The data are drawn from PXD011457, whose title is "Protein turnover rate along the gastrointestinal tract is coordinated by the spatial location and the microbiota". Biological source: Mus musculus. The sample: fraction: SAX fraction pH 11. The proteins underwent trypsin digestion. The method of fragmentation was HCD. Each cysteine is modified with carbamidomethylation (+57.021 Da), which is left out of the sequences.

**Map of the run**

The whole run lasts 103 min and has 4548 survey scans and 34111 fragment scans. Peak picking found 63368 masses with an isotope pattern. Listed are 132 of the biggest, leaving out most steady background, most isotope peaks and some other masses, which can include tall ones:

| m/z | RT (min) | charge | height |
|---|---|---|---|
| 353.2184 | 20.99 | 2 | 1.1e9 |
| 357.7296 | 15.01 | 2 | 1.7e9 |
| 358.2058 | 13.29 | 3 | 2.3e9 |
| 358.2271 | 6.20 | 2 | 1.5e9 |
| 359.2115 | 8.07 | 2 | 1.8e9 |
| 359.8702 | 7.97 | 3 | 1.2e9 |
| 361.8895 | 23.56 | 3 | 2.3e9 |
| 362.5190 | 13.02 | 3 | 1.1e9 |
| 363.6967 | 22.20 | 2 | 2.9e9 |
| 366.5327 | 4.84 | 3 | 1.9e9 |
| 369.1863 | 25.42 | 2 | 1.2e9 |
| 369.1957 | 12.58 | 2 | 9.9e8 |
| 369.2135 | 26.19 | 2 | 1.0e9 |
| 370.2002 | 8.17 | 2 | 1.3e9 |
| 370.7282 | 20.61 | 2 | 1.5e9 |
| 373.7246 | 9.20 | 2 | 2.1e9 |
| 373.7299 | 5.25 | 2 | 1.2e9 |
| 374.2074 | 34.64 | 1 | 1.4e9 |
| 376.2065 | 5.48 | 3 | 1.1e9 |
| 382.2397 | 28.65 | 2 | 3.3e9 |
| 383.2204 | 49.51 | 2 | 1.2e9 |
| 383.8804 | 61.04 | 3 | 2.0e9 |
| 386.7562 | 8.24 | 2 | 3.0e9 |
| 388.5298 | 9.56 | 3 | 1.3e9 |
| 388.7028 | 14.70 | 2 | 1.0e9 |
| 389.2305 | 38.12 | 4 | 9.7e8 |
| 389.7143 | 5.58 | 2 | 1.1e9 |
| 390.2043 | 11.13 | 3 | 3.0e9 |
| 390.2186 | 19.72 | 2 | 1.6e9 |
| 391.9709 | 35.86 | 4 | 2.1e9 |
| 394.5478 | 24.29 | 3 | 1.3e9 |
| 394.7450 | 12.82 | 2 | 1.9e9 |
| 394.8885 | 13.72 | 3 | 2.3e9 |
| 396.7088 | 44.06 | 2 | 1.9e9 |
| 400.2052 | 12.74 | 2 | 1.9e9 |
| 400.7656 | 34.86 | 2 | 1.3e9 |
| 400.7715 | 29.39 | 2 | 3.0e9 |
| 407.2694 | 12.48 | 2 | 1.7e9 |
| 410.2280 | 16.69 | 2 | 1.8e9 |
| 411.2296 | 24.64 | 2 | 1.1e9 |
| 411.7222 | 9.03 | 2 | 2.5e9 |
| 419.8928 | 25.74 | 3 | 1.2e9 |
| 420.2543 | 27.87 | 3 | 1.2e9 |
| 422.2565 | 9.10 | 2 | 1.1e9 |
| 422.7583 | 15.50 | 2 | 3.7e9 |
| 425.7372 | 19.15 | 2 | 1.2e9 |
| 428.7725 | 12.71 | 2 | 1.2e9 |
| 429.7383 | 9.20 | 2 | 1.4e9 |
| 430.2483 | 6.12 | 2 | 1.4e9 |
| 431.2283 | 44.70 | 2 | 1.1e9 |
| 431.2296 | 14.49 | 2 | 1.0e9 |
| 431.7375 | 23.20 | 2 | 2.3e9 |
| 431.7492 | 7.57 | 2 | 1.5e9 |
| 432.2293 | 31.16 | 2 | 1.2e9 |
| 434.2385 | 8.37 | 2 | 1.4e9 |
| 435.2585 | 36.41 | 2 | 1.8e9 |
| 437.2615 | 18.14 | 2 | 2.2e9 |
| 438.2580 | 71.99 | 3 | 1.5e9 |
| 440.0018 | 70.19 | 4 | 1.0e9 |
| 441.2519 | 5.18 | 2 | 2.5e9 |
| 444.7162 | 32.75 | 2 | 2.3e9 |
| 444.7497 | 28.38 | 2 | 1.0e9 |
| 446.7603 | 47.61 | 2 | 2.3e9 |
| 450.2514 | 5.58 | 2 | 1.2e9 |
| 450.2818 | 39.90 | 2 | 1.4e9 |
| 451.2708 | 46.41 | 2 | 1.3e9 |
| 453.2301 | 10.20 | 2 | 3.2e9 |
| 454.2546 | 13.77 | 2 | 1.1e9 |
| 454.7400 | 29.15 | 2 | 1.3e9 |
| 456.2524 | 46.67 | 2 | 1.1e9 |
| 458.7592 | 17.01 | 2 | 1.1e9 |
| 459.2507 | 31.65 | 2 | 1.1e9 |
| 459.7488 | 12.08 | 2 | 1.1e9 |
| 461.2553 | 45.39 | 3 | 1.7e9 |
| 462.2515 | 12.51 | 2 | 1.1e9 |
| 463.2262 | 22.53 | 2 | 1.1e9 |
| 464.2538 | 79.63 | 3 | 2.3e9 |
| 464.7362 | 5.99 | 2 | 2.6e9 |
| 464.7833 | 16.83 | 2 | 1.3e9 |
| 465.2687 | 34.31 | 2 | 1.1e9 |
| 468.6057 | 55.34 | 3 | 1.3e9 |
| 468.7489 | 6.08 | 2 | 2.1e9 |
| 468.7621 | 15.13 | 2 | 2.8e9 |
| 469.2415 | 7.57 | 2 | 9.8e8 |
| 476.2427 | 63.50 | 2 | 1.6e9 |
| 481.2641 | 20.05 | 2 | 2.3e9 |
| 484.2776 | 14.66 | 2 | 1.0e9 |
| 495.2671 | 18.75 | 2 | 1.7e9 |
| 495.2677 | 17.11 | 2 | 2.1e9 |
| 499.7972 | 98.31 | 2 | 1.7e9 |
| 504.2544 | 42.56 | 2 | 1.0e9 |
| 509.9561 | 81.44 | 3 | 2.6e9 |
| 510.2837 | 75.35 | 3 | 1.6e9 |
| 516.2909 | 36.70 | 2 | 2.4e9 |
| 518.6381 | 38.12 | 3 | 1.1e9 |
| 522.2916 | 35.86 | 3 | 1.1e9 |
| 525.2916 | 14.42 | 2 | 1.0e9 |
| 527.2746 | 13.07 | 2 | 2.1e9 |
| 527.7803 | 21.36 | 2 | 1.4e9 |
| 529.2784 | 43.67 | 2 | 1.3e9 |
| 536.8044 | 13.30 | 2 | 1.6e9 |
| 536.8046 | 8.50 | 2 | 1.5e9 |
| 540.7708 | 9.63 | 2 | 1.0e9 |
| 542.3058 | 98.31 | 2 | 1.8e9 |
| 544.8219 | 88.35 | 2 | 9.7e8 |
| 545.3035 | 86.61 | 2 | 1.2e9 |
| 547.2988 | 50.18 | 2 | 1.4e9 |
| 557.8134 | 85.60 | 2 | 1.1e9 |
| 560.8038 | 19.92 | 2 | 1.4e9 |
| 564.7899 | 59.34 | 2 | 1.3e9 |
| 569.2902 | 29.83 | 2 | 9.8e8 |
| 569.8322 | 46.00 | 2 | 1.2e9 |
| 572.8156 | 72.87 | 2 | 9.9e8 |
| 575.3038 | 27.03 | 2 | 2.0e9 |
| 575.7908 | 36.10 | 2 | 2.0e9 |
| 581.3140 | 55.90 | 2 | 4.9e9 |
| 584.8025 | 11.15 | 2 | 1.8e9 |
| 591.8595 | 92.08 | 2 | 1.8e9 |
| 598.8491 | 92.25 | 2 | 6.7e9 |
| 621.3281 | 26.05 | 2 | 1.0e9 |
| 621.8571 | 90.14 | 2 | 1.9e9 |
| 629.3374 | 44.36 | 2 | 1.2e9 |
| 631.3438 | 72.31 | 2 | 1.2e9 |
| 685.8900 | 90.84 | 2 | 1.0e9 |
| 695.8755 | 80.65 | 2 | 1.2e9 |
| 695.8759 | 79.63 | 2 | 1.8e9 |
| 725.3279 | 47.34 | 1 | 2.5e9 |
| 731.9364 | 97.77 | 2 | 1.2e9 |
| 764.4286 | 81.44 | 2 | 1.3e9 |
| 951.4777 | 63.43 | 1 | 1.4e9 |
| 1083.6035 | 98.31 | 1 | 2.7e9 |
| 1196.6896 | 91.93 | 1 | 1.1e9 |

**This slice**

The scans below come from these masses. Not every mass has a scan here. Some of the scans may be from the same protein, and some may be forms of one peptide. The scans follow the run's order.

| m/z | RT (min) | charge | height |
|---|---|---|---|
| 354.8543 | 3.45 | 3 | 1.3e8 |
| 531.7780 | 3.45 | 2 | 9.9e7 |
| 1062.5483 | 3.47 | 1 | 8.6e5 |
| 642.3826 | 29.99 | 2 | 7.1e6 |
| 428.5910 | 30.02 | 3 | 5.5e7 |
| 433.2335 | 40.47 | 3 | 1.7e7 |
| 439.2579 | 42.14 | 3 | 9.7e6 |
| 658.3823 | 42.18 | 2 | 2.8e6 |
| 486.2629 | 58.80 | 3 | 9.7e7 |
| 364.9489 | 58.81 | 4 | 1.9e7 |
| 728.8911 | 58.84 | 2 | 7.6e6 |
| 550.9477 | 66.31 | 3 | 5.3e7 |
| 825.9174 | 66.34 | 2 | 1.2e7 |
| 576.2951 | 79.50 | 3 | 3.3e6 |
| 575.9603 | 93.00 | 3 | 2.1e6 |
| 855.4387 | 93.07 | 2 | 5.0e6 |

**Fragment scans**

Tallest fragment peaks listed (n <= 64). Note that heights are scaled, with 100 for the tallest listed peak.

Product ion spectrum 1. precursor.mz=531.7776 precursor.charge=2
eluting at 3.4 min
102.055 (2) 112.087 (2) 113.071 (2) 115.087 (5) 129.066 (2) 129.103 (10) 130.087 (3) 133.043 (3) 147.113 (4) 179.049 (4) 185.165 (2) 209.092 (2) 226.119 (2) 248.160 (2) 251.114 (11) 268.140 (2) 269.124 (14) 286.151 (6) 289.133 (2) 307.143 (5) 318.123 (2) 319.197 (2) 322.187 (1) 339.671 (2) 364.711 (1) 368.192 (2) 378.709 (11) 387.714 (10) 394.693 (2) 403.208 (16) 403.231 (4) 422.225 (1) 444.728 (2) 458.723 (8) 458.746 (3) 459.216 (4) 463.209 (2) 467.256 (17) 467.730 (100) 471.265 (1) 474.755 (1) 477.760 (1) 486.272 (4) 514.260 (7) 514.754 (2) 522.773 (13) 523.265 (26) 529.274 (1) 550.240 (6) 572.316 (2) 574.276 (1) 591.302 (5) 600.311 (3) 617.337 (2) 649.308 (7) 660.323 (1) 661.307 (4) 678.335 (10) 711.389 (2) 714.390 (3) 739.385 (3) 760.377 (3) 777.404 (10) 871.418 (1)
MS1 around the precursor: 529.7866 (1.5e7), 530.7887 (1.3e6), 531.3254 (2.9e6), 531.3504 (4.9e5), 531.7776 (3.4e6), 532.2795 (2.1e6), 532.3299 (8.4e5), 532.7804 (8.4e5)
Proposed sequence: ERVSGARCK, probability 99%
Source protein: Glycerol-3-phosphate dehydrogenase, mitochondrial (Gpd2, Q64521)
Labelled peaks:
mz,ion
147.113,y(1)
307.143,y(2)
591.302,y(5)
678.335,y(6)
339.671,y(6)(2+)
777.404,y(7)
467.256,y(8)(2+)
286.151,b(2)
529.274,b(5)
600.311,b(6)
378.709,b(7)(2+)
458.723,b(8)(2+)
129.103,y(1)-H2O
130.087,y(1)-NH3
289.133,y(2)-H2O
574.276,y(5)-NH3
660.323,y(6)-H2O
661.307,y(6)-NH3
760.377,y(7)-NH3
458.746,y(8)-NH3(2+)
268.140,b(2)-H2O
269.124,b(2)-NH3
368.192,b(3)-NH3
739.385,b(7)-NH3
102.055,a(1)
572.316,a(6)
522.773,prec-H2O(2+)
523.265,prec-NH3(2+)
129.066,internal-GA
112.087,imm. R-NH3
133.043,imm. C(cam)

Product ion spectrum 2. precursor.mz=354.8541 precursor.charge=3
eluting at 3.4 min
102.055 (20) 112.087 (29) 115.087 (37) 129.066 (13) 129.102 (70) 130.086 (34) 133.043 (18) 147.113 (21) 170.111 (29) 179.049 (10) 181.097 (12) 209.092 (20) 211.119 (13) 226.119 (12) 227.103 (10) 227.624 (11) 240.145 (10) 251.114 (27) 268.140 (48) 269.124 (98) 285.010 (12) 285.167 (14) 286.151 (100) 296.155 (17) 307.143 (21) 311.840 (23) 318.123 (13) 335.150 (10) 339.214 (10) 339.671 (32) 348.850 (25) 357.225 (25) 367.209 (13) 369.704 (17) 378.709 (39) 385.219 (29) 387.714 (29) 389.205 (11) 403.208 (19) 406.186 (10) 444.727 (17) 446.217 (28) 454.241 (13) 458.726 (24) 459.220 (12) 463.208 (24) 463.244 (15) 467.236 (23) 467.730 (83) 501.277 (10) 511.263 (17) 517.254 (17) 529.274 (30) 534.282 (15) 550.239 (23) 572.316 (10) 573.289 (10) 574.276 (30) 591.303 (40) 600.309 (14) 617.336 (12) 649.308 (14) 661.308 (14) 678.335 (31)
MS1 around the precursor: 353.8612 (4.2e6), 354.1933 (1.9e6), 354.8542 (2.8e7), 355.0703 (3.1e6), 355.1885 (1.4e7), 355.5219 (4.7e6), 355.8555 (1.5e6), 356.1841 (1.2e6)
The same neutral mass as scan 1, at another charge and at about the same time. Shared peaks include that scan's b(6), b(7)(2+), b(8)(2+), y(1), y(2), y(5), y(6) and y(6)(2+).
Proposed sequence: ERVSGARCK, probability 99%
Source protein: Glycerol-3-phosphate dehydrogenase, mitochondrial (Gpd2, Q64521)
Labelled peaks:
mz,ion
147.113,y(1)
307.143,y(2)
463.244,y(3)
534.282,y(4)
591.303,y(5)
296.155,y(5)(2+)
678.335,y(6)
339.671,y(6)(2+)
389.205,y(7)(2+)
311.840,y(8)(3+)
286.151,b(2)
385.219,b(3)
529.274,b(5)
600.309,b(6)
378.709,b(7)(2+)
458.726,b(8)(2+)
129.102,y(1)-H2O
130.086,y(1)-NH3
446.217,y(3)-NH3
517.254,y(4)-NH3
574.276,y(5)-NH3
661.308,y(6)-NH3
268.140,b(2)-H2O
269.124,b(2)-NH3
367.209,b(3)-H2O
454.241,b(4)-H2O
227.624,b(4)-H2O(2+)
511.263,b(5)-H2O
369.704,b(7)-H2O(2+)
102.055,a(1)
357.225,a(3)
501.277,a(5)
572.316,a(6)
348.850,prec-H2O(3+)
129.066,internal-GA
285.167,internal-GAR
112.087,imm. R-NH3
133.043,imm. C(cam)

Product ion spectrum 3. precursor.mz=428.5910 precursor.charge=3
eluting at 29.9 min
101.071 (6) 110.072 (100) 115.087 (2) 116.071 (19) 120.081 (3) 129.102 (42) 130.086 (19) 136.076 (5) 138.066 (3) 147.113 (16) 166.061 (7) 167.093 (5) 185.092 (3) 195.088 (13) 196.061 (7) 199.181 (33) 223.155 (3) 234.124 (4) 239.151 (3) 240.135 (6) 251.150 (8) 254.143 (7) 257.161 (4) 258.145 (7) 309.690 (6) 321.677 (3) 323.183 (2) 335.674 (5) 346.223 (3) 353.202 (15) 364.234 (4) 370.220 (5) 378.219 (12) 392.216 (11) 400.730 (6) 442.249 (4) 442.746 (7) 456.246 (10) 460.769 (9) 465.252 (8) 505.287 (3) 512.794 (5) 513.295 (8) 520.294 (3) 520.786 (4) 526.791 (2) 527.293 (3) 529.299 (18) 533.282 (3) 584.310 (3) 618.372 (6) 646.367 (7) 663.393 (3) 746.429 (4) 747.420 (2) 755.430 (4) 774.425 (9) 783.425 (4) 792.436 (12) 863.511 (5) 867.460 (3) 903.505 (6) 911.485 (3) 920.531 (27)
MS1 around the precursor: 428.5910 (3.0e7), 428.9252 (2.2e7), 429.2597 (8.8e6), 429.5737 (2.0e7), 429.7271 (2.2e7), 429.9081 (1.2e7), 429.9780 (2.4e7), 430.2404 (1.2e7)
Proposed sequence: LIHGGVRYLQK, probability 90%
Source protein: Glycerol-3-phosphate dehydrogenase, mitochondrial (Gpd2, Q64521)
Labelled peaks:
mz,ion
147.113,y(1)
863.511,y(7)
920.531,y(8)
460.769,y(8)(2+)
529.299,y(9)(2+)
353.202,y(9)(3+)
364.234,b(3)
129.102,y(1)-H2O
130.086,y(1)-NH3
257.161,y(2)-H2O
258.145,y(2)-NH3
903.505,y(8)-NH3
520.786,y(9)-NH3(2+)
346.223,b(3)-H2O
199.181,a(2)
167.093,internal-HG-CO
195.088,internal-HG
223.155,internal-IH-CO
251.150,internal-IH
370.220,internal-GGVR
101.071,imm. Q
110.072,imm. H
136.076,imm. Y

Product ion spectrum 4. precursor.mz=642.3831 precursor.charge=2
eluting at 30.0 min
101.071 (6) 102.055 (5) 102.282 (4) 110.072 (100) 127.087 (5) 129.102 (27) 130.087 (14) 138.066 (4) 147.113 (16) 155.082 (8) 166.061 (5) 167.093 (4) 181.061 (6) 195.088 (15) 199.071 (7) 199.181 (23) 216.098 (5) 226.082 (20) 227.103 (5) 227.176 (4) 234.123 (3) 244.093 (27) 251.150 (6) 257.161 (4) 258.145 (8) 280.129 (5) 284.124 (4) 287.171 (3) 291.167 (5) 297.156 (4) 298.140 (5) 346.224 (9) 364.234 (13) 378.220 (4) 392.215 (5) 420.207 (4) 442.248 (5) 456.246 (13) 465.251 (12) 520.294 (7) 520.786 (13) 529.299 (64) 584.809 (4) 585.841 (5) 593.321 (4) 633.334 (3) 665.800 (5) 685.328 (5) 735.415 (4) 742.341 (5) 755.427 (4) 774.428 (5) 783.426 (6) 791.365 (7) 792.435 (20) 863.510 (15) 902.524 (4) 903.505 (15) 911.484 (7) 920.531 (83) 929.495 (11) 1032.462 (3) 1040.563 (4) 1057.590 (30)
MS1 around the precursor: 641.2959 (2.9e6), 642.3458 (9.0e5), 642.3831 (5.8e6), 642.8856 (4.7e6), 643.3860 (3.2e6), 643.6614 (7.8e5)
Same neutral mass as scan 3, in a different charge state and at about the same time. Shared peaks include scan 3's b(3), y(1), y(7), y(8) and y(9)(2+).
Proposed sequence: LIHGGVRYLQK, probability 99%
Source protein: Glycerol-3-phosphate dehydrogenase, mitochondrial (Gpd2, Q64521)
Labelled peaks:
mz,ion
147.113,y(1)
863.510,y(7)
920.531,y(8)
1057.590,y(9)
529.299,y(9)(2+)
585.841,y(10)(2+)
227.176,b(2)
364.234,b(3)
129.102,y(1)-H2O
130.087,y(1)-NH3
257.161,y(2)-H2O
258.145,y(2)-NH3
903.505,y(8)-NH3
1040.563,y(9)-NH3
520.786,y(9)-NH3(2+)
346.224,b(3)-H2O
199.181,a(2)
167.093,internal-HG-CO
195.088,internal-HG
251.150,internal-IH
101.071,imm. Q
110.072,imm. H

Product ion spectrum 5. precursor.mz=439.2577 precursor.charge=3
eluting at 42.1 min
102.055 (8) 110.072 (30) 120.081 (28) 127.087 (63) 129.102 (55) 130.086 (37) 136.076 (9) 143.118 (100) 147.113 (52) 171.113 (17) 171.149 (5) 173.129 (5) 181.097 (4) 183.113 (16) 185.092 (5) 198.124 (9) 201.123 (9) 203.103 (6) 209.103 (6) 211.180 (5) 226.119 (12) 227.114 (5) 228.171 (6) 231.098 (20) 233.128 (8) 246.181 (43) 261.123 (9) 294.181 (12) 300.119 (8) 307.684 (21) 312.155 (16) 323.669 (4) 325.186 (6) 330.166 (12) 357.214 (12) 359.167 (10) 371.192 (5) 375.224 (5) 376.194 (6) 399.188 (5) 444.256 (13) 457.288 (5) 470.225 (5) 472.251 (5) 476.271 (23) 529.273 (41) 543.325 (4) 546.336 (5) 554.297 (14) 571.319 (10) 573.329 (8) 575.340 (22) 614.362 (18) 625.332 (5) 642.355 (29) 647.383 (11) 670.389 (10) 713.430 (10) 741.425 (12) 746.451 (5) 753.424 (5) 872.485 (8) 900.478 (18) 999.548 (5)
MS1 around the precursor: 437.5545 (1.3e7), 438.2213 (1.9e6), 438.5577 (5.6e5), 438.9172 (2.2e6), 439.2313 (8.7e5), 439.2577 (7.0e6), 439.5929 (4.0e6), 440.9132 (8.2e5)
Proposed sequence: AVSRDIVVTEVK, probability 99%
Source protein: Molybdenum cofactor biosynthesis protein 1 (Mocs1, Q5RKZ7)
Labelled peaks:
mz,ion
147.113,y(1)
246.181,y(2)
375.224,y(3)
476.271,y(4)
575.340,y(5)
573.329,y(10)(2+)
171.113,b(2)
529.273,b(5)
642.355,b(6)
741.425,b(7)
129.102,y(1)-H2O
130.086,y(1)-NH3
228.171,y(2)-H2O
357.214,y(3)-H2O
625.332,b(6)-NH3
143.118,a(2)
614.362,a(6)
713.430,a(7)
173.129,internal-VT-CO
183.113,internal-VT-H2O
201.123,internal-VT
203.103,internal-TE-CO
231.098,internal-TE
312.155,internal-VTE-H2O
330.166,internal-VTE
359.167,internal-SRD
472.251,internal-SRDI
102.055,imm. E

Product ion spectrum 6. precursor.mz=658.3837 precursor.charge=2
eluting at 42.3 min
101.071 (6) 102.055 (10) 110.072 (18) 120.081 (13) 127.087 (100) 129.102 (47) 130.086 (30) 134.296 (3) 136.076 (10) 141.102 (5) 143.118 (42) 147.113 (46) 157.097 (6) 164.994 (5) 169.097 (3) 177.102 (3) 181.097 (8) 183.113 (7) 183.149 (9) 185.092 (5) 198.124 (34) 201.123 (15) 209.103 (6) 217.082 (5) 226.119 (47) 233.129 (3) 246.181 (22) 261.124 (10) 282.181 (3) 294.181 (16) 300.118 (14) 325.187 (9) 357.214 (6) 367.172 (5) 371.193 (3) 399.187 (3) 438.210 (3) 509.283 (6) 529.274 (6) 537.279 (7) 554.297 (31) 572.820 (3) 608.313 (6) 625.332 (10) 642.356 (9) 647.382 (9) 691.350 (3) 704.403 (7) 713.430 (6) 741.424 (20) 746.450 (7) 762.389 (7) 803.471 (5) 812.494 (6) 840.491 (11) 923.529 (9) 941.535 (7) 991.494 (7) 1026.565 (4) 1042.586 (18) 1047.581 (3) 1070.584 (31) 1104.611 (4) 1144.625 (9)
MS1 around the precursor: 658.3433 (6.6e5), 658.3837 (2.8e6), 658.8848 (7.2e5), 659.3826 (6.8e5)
The same neutral mass as scan 5, in a different charge state and at about the same time. Recurring here: scan 5's b(5), b(6), b(7), y(1) and y(2).
Proposed sequence: AVSRDIVVTEVK, probability 99%
Source protein: Molybdenum cofactor biosynthesis protein 1 (Mocs1, Q5RKZ7)
Labelled peaks:
mz,ion
147.113,y(1)
246.181,y(2)
529.274,b(5)
642.356,b(6)
741.424,b(7)
840.491,b(8)
941.535,b(9)
1070.584,b(10)
129.102,y(1)-H2O
130.086,y(1)-NH3
357.214,y(3)-H2O
625.332,b(6)-NH3
923.529,b(9)-H2O
143.118,a(2)
713.430,a(7)
812.494,a(8)
1042.586,a(10)
102.055,imm. E

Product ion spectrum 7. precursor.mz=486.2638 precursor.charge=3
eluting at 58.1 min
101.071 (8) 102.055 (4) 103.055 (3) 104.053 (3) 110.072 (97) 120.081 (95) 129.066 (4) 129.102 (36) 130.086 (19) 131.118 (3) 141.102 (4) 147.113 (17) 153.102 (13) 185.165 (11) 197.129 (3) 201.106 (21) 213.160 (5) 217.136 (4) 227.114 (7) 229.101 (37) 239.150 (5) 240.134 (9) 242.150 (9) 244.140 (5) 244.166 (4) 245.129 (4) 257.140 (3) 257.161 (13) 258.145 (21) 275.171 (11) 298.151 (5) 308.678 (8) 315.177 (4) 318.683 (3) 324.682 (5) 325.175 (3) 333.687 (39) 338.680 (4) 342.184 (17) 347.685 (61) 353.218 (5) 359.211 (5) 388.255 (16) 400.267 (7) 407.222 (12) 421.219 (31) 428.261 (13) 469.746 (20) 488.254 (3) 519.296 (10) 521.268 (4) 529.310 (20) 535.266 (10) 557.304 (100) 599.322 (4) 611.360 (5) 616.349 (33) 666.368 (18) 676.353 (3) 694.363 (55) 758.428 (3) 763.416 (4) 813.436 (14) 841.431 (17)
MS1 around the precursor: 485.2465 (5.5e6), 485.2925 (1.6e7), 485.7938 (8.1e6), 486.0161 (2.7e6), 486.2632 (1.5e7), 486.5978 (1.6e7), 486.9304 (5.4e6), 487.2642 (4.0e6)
Proposed sequence: SRALEHFPMLQK, probability 99%
Source protein: Glycerol-3-phosphate dehydrogenase, mitochondrial (Gpd2, Q64521)
Labelled peaks:
mz,ion
147.113,y(1)
275.171,y(2)
388.255,y(3)
519.296,y(4)
616.349,y(5)
308.678,y(5)(2+)
763.416,y(6)
244.140,b(2)
315.177,b(3)
428.261,b(4)
557.304,b(5)
694.363,b(6)
347.685,b(6)(2+)
841.431,b(7)
421.219,b(7)(2+)
469.746,b(8)(2+)
535.266,b(9)(2+)
129.102,y(1)-H2O
130.086,y(1)-NH3
257.161,y(2)-H2O
258.145,y(2)-NH3
599.322,y(5)-NH3
227.114,b(2)-NH3
298.151,b(3)-NH3
676.353,b(6)-H2O
338.680,b(6)-H2O(2+)
400.267,a(4)
529.310,a(5)
666.368,a(6)
813.436,a(7)
201.106,internal-PM-CO
217.136,internal-FP-CO
229.101,internal-PM
242.150,internal-LQ
245.129,internal-FP
342.184,internal-PML
101.071,imm. Q
102.055,imm. E
104.053,imm. M
110.072,imm. H
120.081,imm. F

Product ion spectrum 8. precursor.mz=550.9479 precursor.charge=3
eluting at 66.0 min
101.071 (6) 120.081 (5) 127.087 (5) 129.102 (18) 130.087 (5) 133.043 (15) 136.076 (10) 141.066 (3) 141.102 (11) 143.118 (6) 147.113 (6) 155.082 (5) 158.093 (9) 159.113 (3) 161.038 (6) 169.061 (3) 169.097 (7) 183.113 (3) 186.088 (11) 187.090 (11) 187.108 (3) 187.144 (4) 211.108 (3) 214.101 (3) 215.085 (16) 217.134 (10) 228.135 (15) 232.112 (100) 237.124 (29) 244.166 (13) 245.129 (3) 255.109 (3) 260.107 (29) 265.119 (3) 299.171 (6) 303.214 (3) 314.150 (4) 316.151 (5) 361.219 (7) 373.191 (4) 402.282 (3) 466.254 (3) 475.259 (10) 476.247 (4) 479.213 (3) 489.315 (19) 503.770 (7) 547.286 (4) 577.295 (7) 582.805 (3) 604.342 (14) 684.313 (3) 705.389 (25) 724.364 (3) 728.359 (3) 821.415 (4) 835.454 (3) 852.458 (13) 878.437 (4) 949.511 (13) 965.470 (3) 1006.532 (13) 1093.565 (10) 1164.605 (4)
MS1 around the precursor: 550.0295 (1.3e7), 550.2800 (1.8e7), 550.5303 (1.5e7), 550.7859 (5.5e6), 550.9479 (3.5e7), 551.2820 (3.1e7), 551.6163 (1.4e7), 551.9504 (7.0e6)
Proposed sequence: CVINASGPFTDSVRK, probability 99%
Source protein: Glycerol-3-phosphate dehydrogenase, mitochondrial (Gpd2, Q64521)
Labelled peaks:
mz,ion
147.113,y(1)
303.214,y(2)
402.282,y(3)
489.315,y(4)
604.342,y(5)
705.389,y(6)
852.458,y(7)
949.511,y(8)
475.259,y(8)(2+)
1006.532,y(9)
503.770,y(9)(2+)
1093.565,y(10)
547.286,y(10)(2+)
1164.605,y(11)
582.805,y(11)(2+)
260.107,b(2)
373.191,b(3)
129.102,y(1)-H2O
130.087,y(1)-NH3
466.254,y(8)-H2O(2+)
684.313,b(7)-H2O
133.043,a(1)
232.112,a(2)
127.087,internal-GP-CO
155.082,internal-GP
158.093,internal-NA-CO
159.113,internal-SV-CO
169.097,internal-SV-H2O
186.088,internal-NA
187.108,internal-SV
217.134,internal-PF-CO
228.135,internal-IN
245.129,internal-PF
299.171,internal-INA
120.081,imm. F

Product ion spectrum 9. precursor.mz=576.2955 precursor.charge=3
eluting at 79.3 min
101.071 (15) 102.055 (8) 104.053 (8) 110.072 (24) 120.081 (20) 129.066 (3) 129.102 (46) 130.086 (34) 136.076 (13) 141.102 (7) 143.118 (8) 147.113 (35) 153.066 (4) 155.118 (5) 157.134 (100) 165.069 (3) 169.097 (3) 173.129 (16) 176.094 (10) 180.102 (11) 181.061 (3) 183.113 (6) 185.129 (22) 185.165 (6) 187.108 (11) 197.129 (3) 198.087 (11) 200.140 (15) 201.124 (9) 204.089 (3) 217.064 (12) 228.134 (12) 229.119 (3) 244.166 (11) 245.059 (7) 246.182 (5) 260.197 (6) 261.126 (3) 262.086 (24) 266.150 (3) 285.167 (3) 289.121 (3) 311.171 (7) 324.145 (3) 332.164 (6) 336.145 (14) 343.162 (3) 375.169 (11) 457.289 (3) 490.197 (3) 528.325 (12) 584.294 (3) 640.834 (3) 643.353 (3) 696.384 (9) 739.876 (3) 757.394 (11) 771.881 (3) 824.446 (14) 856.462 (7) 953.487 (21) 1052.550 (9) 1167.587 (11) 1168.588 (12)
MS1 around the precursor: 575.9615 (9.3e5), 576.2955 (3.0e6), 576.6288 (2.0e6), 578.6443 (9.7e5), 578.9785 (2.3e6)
Proposed sequence: AIM(+15.99)NLDVEQYRMVK via the M+1 peak, probability 99%
Source protein: Glycerol-3-phosphate dehydrogenase, mitochondrial (Gpd2, Q64521)
Labelled peaks:
mz,ion
147.113,y(1)
246.182,y(2)
696.384,y(5)
824.446,y(6)
953.487,y(7)
1052.550,y(8)
1167.587,y(9)
584.294,y(9)(2+)
640.834,y(10)(2+)
185.129,b(2)
332.164,b(3)
129.102,y(1)-H2O
130.086,y(1)-NH3
157.134,a(2)
200.140,internal-NL-CO
201.124,internal-LD-CO
228.134,internal-NL
229.119,internal-LD
261.126,internal-IM(+15.99)
262.086,internal-M(+15.99)N
343.162,internal-NLD
375.169,internal-IM(+15.99)N
490.197,internal-M(+15.99)NLD
101.071,imm. Q
102.055,imm. E
104.053,imm. M
136.076,imm. Y
1168.588,y(9) M+1

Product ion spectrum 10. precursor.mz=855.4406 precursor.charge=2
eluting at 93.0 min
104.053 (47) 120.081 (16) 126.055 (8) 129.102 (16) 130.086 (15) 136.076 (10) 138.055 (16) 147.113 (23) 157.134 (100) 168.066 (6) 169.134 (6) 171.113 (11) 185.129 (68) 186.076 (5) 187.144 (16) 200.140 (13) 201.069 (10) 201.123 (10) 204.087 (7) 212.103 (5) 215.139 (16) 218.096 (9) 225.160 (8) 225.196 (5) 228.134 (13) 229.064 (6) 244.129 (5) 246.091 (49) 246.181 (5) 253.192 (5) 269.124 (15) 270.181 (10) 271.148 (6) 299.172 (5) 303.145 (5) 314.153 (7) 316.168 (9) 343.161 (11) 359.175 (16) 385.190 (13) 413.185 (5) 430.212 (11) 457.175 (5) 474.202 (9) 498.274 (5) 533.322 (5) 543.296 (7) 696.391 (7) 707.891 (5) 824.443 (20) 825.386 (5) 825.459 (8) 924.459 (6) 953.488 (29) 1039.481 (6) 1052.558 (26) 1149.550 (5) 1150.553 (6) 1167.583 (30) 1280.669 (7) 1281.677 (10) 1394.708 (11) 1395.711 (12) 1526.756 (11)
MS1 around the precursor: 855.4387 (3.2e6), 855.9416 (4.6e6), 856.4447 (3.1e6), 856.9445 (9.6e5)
Proposed sequence: AIMNLDVEQYRMVK, probability 99%
Source protein: Glycerol-3-phosphate dehydrogenase, mitochondrial (Gpd2, Q64521)
Labelled peaks:
mz,ion
147.113,y(1)
246.181,y(2)
533.322,y(4)
696.391,y(5)
824.443,y(6)
953.488,y(7)
1052.558,y(8)
1167.583,y(9)
1280.669,y(10)
1394.708,y(11)
185.129,b(2)
316.168,b(3)
430.212,b(4)
543.296,b(5)
129.102,y(1)-H2O
130.086,y(1)-NH3
1150.553,y(9)-NH3
413.185,b(4)-NH3
157.134,a(2)
200.140,internal-NL-CO
218.096,internal-MN-CO
228.134,internal-NL
246.091,internal-MN
343.161,internal-NLD
359.175,internal-IMN
474.202,internal-MNLD
104.053,imm. M
136.076,imm. Y
1281.677,y(10) M+1
1395.711,y(11) M+1

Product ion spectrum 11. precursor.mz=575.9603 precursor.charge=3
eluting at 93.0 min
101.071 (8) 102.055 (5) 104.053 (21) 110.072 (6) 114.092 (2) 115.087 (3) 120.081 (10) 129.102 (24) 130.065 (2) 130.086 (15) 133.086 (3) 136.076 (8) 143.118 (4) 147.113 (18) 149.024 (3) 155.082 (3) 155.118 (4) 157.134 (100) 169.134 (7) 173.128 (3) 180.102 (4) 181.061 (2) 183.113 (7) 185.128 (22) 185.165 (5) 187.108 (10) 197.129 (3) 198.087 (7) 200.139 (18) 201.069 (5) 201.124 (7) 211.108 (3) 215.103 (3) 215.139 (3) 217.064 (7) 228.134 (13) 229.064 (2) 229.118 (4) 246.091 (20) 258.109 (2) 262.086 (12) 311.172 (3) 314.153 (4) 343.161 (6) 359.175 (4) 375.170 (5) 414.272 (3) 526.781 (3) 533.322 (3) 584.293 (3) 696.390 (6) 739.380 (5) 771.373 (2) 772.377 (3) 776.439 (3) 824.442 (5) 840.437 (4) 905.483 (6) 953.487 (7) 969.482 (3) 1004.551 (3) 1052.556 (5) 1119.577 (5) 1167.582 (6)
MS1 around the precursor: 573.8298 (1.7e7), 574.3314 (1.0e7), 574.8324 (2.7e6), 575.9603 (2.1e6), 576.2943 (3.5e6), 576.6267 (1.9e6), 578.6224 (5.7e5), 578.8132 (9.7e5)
Compared with scan 10, the neutral mass is about 15.99 Da heavier. The peaks in common include scan 10's b(2), y(1), y(4), y(5), y(6), y(7), y(8) and y(9).
Proposed sequence: AIM(+15.99)NLDVEQYRMVK, probability 99%
Source protein: Glycerol-3-phosphate dehydrogenase, mitochondrial (Gpd2, Q64521)
Labelled peaks:
mz,ion
147.113,y(1)
533.322,y(4)
696.390,y(5)
824.442,y(6)
953.487,y(7)
1052.556,y(8)
526.781,y(8)(2+)
1167.582,y(9)
584.293,y(9)(2+)
771.373,y(12)(2+)
185.128,b(2)
129.102,y(1)-H2O
130.086,y(1)-NH3
739.380,y(12)-CH4SO(2+)
314.153,b(3)-H2O
157.134,a(2)
187.108,internal-DV-CO
200.139,internal-NL-CO
201.124,internal-LD-CO
215.103,internal-DV
228.134,internal-NL
229.118,internal-LD
258.109,internal-EQ
262.086,internal-M(+15.99)N
343.161,internal-NLD
375.170,internal-IM(+15.99)N
101.071,imm. Q
102.055,imm. E
104.053,imm. M
136.076,imm. Y

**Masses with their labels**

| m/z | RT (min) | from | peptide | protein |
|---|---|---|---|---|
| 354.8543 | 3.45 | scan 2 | ERVSGARCK | Gpd2 |
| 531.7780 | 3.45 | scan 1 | ERVSGARCK | Gpd2 |
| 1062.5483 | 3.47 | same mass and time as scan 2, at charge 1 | ERVSGARCK | Gpd2 |
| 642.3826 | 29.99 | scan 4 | LIHGGVRYLQK | Gpd2 |
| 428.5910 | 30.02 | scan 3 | LIHGGVRYLQK | Gpd2 |
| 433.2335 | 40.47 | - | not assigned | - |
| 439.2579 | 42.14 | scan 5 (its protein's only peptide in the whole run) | AVSRDIVVTEVK | Mocs1 (rests on one peptide) |
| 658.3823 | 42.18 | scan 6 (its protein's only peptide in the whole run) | AVSRDIVVTEVK | Mocs1 (rests on one peptide) |
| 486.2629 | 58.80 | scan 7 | SRALEHFPMLQK | Gpd2 |
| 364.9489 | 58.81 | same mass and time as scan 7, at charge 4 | SRALEHFPMLQK | Gpd2 |
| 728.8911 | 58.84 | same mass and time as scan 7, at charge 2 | SRALEHFPMLQK | Gpd2 |
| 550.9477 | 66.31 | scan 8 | CVINASGPFTDSVRK | Gpd2 |
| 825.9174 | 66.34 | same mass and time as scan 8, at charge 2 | CVINASGPFTDSVRK | Gpd2 |
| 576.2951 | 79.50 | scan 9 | AIM(+15.99)NLDVEQYRMVK via the M+1 peak | Gpd2 |
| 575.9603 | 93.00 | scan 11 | AIM(+15.99)NLDVEQYRMVK | Gpd2 |
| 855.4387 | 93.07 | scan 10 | AIMNLDVEQYRMVK | Gpd2 |

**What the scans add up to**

- Scans 1, 2, 3, 4, 7, 8, 9, 10 and 11: 5 peptides of Glycerol-3-phosphate dehydrogenase, mitochondrial (Gpd2, Q64521). These scans cover residues 114-138, 198-209, 263-271 and 285-299 of its 727 residues.